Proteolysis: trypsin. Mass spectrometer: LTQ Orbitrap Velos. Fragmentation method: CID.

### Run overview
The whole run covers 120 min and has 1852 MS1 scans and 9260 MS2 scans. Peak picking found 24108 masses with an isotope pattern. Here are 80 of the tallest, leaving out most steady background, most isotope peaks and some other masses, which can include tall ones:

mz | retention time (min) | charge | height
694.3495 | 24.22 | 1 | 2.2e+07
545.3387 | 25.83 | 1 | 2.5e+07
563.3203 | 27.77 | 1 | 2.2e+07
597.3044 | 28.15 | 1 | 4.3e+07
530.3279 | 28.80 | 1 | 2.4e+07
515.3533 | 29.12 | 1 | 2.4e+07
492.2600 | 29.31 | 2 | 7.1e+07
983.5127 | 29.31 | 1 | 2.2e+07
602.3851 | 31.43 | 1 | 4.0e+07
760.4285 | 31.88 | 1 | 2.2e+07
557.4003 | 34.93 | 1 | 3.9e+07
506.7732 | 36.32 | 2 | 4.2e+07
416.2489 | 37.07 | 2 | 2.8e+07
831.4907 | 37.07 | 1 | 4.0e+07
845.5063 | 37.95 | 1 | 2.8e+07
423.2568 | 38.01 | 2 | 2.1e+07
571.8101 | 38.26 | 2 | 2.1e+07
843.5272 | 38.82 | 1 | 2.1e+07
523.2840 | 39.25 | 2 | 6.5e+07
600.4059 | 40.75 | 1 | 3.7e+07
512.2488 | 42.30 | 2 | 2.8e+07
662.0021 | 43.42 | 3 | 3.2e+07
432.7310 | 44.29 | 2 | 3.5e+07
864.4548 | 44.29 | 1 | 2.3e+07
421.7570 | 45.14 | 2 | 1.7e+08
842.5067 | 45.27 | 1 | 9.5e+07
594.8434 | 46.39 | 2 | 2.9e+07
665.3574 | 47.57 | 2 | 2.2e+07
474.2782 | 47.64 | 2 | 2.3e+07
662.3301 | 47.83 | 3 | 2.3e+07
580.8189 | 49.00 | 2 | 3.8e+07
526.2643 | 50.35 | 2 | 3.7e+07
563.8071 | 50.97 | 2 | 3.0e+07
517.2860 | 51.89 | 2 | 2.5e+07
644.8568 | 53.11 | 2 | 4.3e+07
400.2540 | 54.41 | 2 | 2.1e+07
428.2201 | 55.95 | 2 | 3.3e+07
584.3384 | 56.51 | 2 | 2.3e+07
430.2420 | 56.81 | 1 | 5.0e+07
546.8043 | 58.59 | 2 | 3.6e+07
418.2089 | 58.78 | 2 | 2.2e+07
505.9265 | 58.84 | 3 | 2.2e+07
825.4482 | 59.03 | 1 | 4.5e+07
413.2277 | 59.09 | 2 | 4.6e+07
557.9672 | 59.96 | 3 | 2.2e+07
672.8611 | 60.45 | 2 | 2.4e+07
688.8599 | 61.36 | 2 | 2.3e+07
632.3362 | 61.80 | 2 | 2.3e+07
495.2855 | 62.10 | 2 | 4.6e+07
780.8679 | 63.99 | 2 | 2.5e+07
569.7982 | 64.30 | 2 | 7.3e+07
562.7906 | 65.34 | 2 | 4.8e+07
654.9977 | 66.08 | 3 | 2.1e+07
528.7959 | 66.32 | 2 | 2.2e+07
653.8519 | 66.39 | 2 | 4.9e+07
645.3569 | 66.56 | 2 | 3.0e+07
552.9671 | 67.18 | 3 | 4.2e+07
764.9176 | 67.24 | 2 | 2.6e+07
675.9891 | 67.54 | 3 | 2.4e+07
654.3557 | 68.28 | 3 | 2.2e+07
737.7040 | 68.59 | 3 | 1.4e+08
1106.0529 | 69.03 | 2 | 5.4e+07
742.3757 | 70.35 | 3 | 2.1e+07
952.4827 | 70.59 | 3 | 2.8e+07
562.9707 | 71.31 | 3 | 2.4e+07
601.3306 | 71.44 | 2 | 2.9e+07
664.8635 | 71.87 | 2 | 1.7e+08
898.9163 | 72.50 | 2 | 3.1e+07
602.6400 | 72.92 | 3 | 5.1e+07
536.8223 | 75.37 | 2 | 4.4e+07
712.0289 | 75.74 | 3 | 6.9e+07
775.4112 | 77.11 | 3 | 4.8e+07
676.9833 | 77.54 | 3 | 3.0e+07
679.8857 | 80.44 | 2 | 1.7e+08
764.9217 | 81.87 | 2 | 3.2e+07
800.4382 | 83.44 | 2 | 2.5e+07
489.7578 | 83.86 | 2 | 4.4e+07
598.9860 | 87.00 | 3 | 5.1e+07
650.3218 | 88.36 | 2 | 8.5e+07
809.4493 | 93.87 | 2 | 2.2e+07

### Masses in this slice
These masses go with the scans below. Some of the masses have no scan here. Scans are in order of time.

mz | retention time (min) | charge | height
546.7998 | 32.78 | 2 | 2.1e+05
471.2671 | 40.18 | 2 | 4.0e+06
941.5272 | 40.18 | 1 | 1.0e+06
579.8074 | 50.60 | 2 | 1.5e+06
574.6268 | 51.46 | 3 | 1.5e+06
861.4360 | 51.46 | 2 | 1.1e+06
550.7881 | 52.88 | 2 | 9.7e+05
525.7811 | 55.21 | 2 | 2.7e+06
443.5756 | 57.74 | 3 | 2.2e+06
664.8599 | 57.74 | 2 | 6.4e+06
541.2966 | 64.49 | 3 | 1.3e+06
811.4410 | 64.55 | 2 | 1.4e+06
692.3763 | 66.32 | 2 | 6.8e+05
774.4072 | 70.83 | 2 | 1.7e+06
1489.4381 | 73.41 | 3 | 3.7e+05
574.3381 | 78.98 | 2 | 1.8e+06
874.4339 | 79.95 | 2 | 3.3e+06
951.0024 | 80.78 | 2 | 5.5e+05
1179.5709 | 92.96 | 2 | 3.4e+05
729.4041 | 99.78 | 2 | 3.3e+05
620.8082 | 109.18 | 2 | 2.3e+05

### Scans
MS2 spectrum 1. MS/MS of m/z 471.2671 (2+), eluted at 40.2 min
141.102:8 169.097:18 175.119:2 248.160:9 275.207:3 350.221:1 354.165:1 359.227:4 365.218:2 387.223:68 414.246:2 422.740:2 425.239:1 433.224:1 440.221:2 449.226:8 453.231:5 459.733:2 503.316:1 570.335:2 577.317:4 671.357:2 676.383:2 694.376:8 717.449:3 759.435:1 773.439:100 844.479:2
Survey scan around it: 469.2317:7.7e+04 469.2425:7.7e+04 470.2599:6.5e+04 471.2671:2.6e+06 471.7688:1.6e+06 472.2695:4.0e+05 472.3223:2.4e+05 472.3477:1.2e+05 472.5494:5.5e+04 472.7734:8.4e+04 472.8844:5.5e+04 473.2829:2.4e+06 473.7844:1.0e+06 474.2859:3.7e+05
Assignment: PAPVSLETK (confidence 99%)
Matched peaks:
141.102 a2
169.097 b2
248.160 y2
365.218 b4
387.223 y7^2+
422.740 y8^2+
577.317 y5
676.383 y6
694.376 b7
773.439 y7
844.479 y8

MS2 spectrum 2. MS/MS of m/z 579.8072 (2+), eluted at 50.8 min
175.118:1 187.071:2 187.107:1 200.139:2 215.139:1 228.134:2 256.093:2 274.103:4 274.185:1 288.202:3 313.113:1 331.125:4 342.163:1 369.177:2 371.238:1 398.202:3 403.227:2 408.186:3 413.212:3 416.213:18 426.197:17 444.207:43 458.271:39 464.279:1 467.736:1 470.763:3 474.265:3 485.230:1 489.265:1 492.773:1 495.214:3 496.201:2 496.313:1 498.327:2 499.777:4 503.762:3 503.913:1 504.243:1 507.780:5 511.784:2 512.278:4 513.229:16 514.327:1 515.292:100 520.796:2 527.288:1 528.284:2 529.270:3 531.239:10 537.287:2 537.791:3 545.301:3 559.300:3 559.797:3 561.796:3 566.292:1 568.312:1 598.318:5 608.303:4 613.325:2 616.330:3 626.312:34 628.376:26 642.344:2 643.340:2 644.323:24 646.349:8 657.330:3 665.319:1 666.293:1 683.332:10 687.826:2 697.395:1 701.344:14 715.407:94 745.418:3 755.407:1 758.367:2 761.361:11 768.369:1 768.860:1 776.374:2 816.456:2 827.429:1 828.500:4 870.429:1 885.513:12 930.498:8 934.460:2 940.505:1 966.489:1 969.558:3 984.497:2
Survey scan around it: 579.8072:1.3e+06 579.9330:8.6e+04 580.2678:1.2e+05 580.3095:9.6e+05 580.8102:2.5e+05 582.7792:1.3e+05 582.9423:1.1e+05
Assignment: NINAVTAADIR isolated at M+1 (confidence 85%)
Matched peaks:
175.118 y1
200.139 a2
228.134 b2
288.202 y2
403.227 y3
413.212 b4
474.265 y4
512.278 b5
527.288 y5-H2O
545.301 y5
613.325 b6
646.349 y6
745.418 y7
755.407 b8
816.456 y8
870.429 b9
930.498 y9
966.489 b10-NH3

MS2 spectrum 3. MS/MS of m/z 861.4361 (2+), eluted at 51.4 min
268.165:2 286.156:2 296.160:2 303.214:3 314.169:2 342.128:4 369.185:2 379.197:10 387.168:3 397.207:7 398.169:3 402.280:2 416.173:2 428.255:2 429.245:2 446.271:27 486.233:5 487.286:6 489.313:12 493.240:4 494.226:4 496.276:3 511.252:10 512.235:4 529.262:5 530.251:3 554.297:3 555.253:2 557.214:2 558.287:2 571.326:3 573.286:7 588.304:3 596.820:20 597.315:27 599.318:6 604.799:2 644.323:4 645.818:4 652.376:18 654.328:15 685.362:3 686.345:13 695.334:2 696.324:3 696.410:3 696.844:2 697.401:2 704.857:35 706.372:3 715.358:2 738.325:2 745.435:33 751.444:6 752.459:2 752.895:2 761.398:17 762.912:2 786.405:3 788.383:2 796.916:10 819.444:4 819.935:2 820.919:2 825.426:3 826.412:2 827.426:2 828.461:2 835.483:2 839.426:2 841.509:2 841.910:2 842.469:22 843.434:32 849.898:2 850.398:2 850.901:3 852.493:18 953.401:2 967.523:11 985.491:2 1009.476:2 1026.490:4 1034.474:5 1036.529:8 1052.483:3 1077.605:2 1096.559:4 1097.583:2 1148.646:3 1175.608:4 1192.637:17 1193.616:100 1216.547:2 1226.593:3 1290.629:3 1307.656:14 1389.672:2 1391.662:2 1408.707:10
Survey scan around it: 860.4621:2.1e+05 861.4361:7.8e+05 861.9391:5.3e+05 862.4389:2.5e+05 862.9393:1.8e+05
Assignment: Q[+0.9840]AITNPEN[+0.9840]TVYSVKR (confidence 99%)
Matched peaks:
296.160 b3-H2O
303.214 y2
314.169 b3
342.128 int PEN[+0.9840]
397.207 b4-H2O
402.280 y3
489.313 y4
511.252 b5-H2O
512.235 b5-NH3
529.262 b5
588.304 y10-H2O^2+
597.315 y10^2+
645.818 y11-NH3^2+
652.376 y5
654.328 y11^2+
704.857 y12^2+
738.325 b7-NH3
751.444 y6
761.398 y13^2+
796.916 y14^2+
852.493 y7
967.523 y8
1052.483 b10-H2O
1096.559 y9
1175.608 y10-H2O
1193.616 y10
1216.547 b11-NH3
1290.629 y11-NH3
1307.656 y11
1408.707 y12

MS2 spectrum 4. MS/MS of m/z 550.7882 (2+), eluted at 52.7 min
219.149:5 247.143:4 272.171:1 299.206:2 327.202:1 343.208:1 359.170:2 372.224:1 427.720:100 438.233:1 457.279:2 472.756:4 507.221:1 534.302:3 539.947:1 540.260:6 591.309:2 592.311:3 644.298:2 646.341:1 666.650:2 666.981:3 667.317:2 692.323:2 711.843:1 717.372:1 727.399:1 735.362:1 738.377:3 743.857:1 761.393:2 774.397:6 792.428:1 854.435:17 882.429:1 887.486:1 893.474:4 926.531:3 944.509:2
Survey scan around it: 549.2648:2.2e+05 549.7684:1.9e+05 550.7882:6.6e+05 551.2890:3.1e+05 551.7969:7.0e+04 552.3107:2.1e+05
Assignment: FVPLGEDAPR (confidence 90%)
Matched peaks:
219.149 a2
247.143 b2
272.171 y2
343.208 y3
427.720 y8^2+
457.279 b4
644.298 y6
854.435 y8

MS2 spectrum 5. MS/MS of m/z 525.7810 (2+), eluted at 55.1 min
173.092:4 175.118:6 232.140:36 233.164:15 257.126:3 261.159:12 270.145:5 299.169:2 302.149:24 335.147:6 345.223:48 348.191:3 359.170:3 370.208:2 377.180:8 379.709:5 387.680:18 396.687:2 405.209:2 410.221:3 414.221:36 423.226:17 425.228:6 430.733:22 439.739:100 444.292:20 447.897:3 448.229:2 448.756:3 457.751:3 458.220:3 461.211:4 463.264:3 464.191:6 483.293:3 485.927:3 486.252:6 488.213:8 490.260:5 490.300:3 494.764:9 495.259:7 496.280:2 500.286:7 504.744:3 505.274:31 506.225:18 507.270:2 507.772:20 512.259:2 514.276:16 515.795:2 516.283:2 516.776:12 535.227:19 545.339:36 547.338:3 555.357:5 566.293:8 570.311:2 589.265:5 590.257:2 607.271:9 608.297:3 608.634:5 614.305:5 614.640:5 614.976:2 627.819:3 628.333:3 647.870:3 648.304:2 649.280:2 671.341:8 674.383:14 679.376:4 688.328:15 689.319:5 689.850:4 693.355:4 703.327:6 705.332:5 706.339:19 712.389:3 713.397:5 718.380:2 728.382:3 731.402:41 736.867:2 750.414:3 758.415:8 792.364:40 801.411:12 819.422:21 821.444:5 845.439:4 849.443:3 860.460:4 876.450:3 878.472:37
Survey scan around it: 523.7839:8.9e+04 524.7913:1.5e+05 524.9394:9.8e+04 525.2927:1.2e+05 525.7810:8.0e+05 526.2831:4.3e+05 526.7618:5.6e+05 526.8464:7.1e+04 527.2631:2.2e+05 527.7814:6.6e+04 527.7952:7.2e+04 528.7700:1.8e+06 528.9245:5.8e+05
Assignment: ATFGETVIGR (confidence 99%)
Matched peaks:
173.092 b2
175.118 y1
232.140 y2
302.149 b3-H2O
345.223 y3
359.170 b4-H2O
377.180 b4
430.733 y8-H2O^2+
439.739 y8^2+
444.292 y4
488.213 b5-H2O
490.260 y9^2+
506.225 b5
516.776 parent-H2O^2+
545.339 y5
589.265 b6-H2O
607.271 b6
674.383 y6
688.328 b7-H2O
706.339 b7
713.397 y7-H2O
731.402 y7
801.411 b8-H2O
819.422 b8
860.460 y8-H2O
876.450 b9
878.472 y8

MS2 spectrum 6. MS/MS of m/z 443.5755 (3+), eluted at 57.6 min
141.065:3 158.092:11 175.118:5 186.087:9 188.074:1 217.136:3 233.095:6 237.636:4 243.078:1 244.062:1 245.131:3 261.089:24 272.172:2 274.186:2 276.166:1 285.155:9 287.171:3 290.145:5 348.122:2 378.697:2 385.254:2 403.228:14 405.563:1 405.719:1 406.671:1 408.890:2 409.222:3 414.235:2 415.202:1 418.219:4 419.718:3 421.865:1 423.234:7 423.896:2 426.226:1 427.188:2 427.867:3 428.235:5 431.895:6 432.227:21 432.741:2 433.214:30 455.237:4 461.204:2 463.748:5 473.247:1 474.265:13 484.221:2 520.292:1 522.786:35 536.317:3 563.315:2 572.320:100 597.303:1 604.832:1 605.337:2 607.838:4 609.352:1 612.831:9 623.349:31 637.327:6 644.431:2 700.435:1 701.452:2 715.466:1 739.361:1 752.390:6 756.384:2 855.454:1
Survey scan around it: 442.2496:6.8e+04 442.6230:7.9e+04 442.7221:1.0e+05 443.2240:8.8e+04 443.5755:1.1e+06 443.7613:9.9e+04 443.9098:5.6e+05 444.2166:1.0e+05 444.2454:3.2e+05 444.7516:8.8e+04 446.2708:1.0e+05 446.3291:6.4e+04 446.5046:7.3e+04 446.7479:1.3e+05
Assignment: NAVDKLDVALDR (confidence 99%)
Matched peaks:
158.092 a2
175.118 y1
186.087 b2
237.636 y4^2+
285.155 b3
287.171 y5^2+
290.145 y2
378.697 b7^2+
403.228 y3
405.563 y11^3+
414.235 int AVDK
419.718 b8-NH3^2+
428.235 b8^2+
455.237 b9-NH3^2+
463.748 b9^2+
474.265 y4
520.292 b10^2+
522.786 y9^2+
563.315 y10-H2O^2+
572.320 y10^2+
607.838 y11^2+
623.349 b6-H2O
739.361 b7-NH3
756.384 b7
855.454 b8

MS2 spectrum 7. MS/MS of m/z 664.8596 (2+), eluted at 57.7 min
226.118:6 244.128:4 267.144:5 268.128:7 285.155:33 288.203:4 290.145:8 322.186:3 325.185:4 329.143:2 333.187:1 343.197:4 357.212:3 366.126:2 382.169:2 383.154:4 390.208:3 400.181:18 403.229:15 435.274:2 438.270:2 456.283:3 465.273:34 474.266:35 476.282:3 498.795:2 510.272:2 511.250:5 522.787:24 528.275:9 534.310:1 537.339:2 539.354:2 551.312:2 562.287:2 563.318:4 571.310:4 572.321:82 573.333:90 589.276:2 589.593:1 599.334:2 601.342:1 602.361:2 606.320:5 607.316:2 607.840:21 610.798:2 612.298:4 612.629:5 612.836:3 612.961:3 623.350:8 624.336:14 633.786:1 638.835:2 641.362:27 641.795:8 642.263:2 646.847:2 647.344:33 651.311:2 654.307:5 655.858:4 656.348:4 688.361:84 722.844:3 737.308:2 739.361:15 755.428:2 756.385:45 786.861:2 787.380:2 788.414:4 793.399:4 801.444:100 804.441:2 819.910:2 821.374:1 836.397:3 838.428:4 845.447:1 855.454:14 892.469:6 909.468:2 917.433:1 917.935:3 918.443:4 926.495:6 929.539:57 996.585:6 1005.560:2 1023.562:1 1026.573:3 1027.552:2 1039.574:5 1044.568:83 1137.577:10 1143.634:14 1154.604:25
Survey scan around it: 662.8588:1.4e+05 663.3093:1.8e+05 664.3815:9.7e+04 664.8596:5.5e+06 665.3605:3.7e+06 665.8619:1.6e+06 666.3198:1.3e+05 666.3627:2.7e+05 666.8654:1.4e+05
The same neutral mass as scan 6, at another charge and at about the same time. The peaks in common include scan 6's b7, b8, y2, y3, y4, y9^2+, y10^2+ and y11^2+.
Assignment: NAVDKLDVALDR (confidence 99%)
Matched peaks:
244.128 int DK
267.144 b3-H2O
268.128 b3-NH3
285.155 b3
290.145 y2
343.197 int VDK
357.212 int DKL
382.169 b4-H2O
383.154 b4-NH3
400.181 b4
403.229 y3
456.283 int VDKL
465.273 y8^2+
474.266 y4
511.250 b5-NH3
522.787 y9^2+
528.275 b5
563.318 y10-H2O^2+
572.321 y10^2+
573.333 y5
607.840 y11^2+
623.350 b6-H2O
624.336 b6-NH3
641.362 b6
655.858 parent-H2O^2+
656.348 parent-NH3^2+
688.361 y6
739.361 b7-NH3
756.385 b7
801.444 y7
838.428 b8-NH3
855.454 b8
909.468 b9-NH3
926.495 b9
929.539 y8
1039.574 b10
1044.568 y9
1137.577 b11-NH3
1143.634 y10
1154.604 b11

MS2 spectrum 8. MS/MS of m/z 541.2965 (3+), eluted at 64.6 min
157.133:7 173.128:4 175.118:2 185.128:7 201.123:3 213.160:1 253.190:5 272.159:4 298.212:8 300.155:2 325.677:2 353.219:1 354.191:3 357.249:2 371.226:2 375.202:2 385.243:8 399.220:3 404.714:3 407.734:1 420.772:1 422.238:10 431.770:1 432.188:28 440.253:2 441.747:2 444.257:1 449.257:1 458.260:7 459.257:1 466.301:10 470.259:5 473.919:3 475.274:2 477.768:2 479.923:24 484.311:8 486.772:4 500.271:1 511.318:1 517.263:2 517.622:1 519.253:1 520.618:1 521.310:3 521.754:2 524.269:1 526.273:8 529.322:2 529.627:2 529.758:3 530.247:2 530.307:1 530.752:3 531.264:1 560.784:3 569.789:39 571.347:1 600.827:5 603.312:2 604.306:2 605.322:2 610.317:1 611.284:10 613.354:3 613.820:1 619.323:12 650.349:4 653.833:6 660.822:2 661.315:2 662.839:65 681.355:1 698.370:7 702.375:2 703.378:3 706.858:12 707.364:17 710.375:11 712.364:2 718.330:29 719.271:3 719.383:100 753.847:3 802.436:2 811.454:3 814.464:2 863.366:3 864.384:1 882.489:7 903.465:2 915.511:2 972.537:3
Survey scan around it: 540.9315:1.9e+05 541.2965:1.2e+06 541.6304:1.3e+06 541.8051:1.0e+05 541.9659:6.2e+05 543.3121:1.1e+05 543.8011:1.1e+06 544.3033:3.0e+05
Assignment: ALISVSDKTGIDGFAK (confidence 99%)
Matched peaks:
157.133 a2
185.128 b2
201.123 y2-NH3
272.159 int TGI
298.212 b3
325.677 y6^2+
354.191 y7^2+
357.249 a4
385.243 b4
399.220 b8-NH3^2+
404.714 y8^2+
407.734 b8^2+
422.238 y4
449.257 b9-H2O^2+
458.260 b9^2+
466.301 b5-H2O
477.768 b10-H2O^2+
479.923 y14^3+
484.311 b5
486.772 b10^2+
517.263 y10-H2O^2+
517.622 y15^3+
519.253 y5-H2O
526.273 y10^2+
560.784 y11-H2O^2+
569.789 y11^2+
571.347 b6
600.827 b12^2+
610.317 y12-H2O^2+
619.323 y12^2+
650.349 y6
653.833 y13-H2O^2+
662.839 y13^2+
707.364 y7
710.375 y14-H2O^2+
719.383 y14^2+
814.464 b8
915.511 b9
972.537 b10

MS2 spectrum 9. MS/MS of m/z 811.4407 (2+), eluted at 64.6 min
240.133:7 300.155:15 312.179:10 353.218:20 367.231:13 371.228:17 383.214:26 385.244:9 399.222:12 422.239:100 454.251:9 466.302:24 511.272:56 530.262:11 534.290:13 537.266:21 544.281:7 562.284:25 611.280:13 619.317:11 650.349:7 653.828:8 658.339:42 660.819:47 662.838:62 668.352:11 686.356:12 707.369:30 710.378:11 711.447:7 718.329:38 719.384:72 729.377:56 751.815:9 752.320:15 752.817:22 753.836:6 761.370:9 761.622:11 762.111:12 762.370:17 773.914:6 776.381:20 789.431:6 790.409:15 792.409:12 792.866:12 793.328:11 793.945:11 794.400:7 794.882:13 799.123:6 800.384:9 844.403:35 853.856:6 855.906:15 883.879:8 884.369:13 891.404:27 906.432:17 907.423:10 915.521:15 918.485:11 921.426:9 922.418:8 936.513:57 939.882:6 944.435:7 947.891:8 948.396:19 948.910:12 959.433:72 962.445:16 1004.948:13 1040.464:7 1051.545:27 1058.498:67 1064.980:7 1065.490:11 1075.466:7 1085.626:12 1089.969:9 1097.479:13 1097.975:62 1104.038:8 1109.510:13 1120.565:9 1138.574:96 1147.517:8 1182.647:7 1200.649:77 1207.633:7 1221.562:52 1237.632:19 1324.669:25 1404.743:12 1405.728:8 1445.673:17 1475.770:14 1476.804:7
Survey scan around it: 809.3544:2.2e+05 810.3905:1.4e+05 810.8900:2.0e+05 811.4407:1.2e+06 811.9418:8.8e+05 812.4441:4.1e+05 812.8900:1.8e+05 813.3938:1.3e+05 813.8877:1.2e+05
Same neutral mass as scan 8, at another charge and at about the same time. The peaks in common include scan 8's b4, b9, y4, y6, y7, y12^2+, y13^2+ and y14^2+.
Assignment: ALISVSDKTGIDGFAK (confidence 99%)
Matched peaks:
367.231 b4-H2O
385.244 b4
399.222 b8-NH3^2+
422.239 y4
466.302 b5-H2O
537.266 y5
619.317 y12^2+
650.349 y6
653.828 y13-H2O^2+
662.838 y13^2+
668.352 b7-H2O
707.369 y7
710.378 y14-H2O^2+
719.384 y14^2+
729.377 b15-H2O^2+
790.409 y8-H2O
915.521 b9
936.513 y9
1051.545 y10
1085.626 b11
1120.565 y11-H2O
1138.574 y11
1182.647 b12-H2O
1200.649 b12
1237.632 y12
1324.669 y13
1404.743 b14
1475.770 b15

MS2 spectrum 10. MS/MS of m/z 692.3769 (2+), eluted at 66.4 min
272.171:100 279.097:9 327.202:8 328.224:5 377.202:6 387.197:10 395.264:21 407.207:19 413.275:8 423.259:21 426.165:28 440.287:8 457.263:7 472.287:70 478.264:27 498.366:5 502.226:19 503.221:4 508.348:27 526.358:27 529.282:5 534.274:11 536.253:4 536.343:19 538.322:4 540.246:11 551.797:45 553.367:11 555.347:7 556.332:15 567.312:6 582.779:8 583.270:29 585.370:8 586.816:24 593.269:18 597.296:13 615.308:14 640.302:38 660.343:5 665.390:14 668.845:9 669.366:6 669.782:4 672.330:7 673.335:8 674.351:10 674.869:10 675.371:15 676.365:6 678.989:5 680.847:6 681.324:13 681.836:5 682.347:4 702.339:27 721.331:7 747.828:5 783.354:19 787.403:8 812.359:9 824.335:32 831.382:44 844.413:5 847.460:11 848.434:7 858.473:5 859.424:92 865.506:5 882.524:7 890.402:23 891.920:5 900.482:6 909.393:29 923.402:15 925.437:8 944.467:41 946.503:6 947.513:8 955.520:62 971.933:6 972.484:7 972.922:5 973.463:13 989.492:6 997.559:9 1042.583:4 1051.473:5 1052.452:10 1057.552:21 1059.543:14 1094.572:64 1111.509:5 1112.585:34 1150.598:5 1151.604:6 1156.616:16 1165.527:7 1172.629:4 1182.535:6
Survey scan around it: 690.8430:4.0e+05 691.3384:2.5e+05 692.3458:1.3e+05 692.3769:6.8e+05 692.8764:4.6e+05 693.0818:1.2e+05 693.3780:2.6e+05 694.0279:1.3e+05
Assignment: QVVIIESLDDPR (confidence 99%)
Matched peaks:
272.171 y2
327.202 b3
387.197 y3
423.259 b4-NH3
440.287 b4
502.226 y4
529.282 y9^2+
536.343 b5-NH3
553.367 b5
597.296 y5-H2O
615.308 y5
665.390 b6-NH3
702.339 y6
831.382 y7
865.506 b8-NH3
882.524 b8
944.467 y8
997.559 b9
1057.552 y9
1094.572 b10-H2O
1112.585 b10
1156.616 y10

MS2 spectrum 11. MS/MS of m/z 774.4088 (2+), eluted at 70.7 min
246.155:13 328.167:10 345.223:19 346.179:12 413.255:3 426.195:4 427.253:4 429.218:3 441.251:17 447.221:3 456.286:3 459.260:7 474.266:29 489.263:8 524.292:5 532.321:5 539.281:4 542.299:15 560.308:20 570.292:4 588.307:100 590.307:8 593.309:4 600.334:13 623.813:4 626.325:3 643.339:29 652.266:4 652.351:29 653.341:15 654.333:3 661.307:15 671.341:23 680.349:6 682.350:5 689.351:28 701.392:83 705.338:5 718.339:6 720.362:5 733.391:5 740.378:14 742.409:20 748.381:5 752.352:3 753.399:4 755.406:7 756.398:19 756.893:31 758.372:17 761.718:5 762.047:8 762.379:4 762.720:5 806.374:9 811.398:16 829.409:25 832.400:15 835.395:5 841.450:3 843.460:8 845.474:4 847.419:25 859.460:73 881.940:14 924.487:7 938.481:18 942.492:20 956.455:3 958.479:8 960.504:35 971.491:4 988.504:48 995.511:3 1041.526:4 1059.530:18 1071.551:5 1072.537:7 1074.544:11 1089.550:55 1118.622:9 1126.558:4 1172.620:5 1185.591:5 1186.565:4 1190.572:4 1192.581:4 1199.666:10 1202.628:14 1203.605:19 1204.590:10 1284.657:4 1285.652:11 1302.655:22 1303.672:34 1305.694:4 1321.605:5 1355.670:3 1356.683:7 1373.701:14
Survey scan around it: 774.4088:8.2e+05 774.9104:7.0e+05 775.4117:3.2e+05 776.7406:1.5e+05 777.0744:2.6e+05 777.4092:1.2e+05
Assignment: MITLTESAINEVAR (confidence 99%)
Matched peaks:
246.155 y2
328.167 b3-H2O
345.223 y3
346.179 b3
441.251 b4-H2O
459.260 b4
474.266 y4
542.299 b5-H2O
560.308 b5
570.292 y5-H2O
588.307 y5
593.309 y11-NH3^2+
643.339 y12-H2O^2+
671.341 b6-H2O
689.351 b6
701.392 y6
755.406 y7-NH3
758.372 b7-H2O
829.409 b8-H2O
841.450 y8-H2O
847.419 b8
859.460 y8
942.492 b9-H2O
960.504 b9
988.504 y9
1074.544 b10
1089.550 y10
1186.565 b11-NH3
1202.628 y11
1302.655 b12
1303.672 y12
1355.670 b13-H2O
1373.701 b13

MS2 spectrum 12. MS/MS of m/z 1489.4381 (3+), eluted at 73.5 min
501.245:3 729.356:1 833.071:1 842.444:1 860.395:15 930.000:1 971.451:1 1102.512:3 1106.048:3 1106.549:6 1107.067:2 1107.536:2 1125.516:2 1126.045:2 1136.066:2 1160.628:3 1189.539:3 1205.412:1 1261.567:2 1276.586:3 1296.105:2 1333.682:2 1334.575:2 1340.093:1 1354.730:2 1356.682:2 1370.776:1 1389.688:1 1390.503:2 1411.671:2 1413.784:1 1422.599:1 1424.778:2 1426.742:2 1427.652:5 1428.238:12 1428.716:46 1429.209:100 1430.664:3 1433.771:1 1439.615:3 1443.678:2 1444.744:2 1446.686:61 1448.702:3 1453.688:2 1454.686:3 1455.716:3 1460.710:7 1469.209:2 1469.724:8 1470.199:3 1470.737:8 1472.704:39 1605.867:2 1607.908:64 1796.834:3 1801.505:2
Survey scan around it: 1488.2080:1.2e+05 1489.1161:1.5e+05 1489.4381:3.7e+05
Assignment: no reliable match

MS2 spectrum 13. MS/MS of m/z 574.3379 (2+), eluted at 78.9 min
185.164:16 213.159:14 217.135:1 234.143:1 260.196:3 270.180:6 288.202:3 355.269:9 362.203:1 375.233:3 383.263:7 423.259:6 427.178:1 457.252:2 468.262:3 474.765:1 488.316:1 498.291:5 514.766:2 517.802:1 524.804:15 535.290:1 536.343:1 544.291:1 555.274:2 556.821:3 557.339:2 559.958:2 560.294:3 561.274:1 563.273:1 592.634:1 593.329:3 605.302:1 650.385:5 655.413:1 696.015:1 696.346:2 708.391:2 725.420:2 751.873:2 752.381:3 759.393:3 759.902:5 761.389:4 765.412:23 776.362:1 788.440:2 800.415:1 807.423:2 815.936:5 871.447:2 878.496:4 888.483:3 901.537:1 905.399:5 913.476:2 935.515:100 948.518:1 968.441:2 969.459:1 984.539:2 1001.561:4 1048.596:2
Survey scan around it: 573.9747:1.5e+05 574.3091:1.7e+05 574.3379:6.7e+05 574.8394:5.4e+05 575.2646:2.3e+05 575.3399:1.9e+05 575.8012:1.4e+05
Assignment: VLGLDNLYLK (confidence 99%)
Matched peaks:
185.164 a2
213.159 b2
260.196 y2
270.180 b3
355.269 a4
383.263 b4
423.259 y3
468.262 y8^2+
498.291 b5
524.804 y9^2+
536.343 y4
650.385 y5
708.391 b7-NH3
725.420 b7
765.412 y6
871.447 b8-NH3
878.496 y7
888.483 b8
935.515 y8
984.539 b9-NH3
1001.561 b9
1048.596 y9

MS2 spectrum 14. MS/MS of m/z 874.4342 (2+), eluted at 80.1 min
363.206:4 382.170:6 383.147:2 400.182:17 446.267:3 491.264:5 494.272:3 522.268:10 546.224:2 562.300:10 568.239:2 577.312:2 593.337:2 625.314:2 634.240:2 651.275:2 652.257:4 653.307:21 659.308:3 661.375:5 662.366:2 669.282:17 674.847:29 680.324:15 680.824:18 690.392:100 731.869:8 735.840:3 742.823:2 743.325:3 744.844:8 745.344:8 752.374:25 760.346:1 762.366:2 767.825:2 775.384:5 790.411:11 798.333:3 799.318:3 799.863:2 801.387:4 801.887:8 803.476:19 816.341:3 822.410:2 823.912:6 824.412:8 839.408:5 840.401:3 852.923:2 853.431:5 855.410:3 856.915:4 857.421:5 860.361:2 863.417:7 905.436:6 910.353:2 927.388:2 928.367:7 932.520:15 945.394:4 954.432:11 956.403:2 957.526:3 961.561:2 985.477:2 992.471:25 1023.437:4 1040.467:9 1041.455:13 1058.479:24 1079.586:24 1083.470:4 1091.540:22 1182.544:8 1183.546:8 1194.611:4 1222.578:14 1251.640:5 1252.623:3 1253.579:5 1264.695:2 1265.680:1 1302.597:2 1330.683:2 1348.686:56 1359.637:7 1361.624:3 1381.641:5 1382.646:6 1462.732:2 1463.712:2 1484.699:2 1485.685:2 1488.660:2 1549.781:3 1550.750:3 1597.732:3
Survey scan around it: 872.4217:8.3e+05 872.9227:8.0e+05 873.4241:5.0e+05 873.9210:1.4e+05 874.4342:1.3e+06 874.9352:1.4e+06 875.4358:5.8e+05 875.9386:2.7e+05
Assignment: TPSNPGDFEIPFTVAR (confidence 99%)
Matched peaks:
382.170 b4-H2O
400.182 b4
446.267 y4
568.239 int PSNPGD
593.337 y5
651.275 b7-H2O
652.257 b7-NH3
669.282 b7
674.847 y12^2+
690.392 y6
731.869 y13^2+
775.384 y14^2+
798.333 b8-H2O
799.318 b8-NH3
803.476 y7
823.912 y15^2+
824.412 y15^2+ isotope
927.388 b9-H2O
928.367 b9-NH3
932.520 y8
945.394 b9
1040.467 b10-H2O
1041.455 b10-NH3
1058.479 b10
1079.586 y9
1194.611 y10
1251.640 y11
1302.597 b12
1330.683 y12-H2O
1348.686 y12
1462.732 y13
1484.699 b14-H2O
1485.685 b14-NH3

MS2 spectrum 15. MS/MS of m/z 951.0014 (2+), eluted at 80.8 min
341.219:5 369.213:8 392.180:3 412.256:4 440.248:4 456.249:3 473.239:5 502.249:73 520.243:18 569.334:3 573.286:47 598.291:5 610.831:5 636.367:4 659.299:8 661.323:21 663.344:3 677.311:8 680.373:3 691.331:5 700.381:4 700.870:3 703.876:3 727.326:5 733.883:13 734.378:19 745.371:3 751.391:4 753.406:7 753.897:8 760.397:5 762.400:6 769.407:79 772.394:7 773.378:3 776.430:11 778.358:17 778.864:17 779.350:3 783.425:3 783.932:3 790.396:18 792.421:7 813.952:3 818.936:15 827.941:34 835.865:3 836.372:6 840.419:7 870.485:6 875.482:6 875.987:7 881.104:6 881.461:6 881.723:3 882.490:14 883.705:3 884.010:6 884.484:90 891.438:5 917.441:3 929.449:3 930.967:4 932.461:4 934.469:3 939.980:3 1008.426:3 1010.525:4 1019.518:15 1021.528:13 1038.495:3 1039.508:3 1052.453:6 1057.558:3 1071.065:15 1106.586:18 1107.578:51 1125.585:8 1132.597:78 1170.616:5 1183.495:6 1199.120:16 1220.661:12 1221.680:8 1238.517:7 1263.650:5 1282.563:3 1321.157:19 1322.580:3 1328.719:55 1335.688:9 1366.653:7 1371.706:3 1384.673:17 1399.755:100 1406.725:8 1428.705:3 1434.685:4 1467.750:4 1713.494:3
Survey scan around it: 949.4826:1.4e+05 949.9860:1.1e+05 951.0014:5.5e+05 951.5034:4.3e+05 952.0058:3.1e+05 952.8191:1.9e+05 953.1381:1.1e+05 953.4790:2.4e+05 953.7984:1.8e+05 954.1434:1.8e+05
Assignment: ISHPDLLGGELPVAPSAID (confidence 99%)
Matched peaks:
341.219 int LLGG
369.213 int PSAI
502.249 y5
573.286 y6
663.344 b6
700.381 b14^2+
751.391 y8-H2O
769.407 y8
776.430 b7
783.425 b16-H2O^2+
783.932 b16-H2O^2+ isotope
792.421 b16^2+
818.936 b17-H2O^2+
827.941 b17^2+
875.482 b18-H2O^2+
875.987 b18-H2O^2+ isotope
882.490 y9
884.484 b18^2+
1019.518 b10
1125.585 y12
1132.597 b11
1328.719 b13
1399.755 b14

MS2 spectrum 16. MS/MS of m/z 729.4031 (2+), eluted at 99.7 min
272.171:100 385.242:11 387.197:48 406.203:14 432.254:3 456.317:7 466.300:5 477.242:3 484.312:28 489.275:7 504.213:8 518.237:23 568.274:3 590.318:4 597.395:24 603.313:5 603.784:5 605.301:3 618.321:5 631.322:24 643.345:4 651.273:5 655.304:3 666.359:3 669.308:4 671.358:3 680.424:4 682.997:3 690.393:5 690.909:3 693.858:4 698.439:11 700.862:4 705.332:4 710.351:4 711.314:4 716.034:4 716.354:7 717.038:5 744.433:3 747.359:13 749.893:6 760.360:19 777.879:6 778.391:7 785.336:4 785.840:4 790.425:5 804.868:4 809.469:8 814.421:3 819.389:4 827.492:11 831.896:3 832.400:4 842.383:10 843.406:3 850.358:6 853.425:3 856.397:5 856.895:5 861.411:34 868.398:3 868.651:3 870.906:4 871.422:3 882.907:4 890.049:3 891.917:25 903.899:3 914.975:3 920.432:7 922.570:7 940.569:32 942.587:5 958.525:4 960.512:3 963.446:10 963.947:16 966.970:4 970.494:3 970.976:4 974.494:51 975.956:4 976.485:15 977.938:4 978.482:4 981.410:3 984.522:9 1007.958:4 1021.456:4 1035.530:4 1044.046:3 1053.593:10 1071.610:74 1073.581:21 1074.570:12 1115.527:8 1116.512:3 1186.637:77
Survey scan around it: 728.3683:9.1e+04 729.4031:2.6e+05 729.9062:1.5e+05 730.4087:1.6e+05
Assignment: TGLLVITELMDPR (confidence 99%)
Matched peaks:
272.171 y2
385.242 b4
387.197 y3
456.317 a5
466.300 b5-H2O
484.312 b5
518.237 y4
597.395 b6
631.322 y5
698.439 b7
760.360 y6
809.469 b8-H2O
827.492 b8
843.406 y7-H2O
861.411 y7
940.569 b9
974.494 y8
1053.593 b10-H2O
1071.610 b10
1186.637 b11

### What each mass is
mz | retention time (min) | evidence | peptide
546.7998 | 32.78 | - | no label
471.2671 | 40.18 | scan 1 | PAPVSLETK
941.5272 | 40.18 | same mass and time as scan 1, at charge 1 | PAPVSLETK
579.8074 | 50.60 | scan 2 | NINAVTAADIR isolated at M+1
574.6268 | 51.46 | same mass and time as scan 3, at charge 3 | Q[+0.9840]AITNPEN[+0.9840]TVYSVKR
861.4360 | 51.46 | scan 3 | Q[+0.9840]AITNPEN[+0.9840]TVYSVKR
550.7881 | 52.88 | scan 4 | FVPLGEDAPR
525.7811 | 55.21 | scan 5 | ATFGETVIGR
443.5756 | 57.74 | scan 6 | NAVDKLDVALDR
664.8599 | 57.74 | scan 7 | NAVDKLDVALDR
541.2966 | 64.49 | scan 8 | ALISVSDKTGIDGFAK
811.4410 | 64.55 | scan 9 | ALISVSDKTGIDGFAK
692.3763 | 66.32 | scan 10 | QVVIIESLDDPR
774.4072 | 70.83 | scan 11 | MITLTESAINEVAR
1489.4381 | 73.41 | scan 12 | no label
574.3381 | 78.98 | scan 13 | VLGLDNLYLK
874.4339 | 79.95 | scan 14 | TPSNPGDFEIPFTVAR
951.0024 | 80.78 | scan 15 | ISHPDLLGGELPVAPSAID
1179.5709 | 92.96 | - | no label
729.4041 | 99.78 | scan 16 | TGLLVITELMDPR
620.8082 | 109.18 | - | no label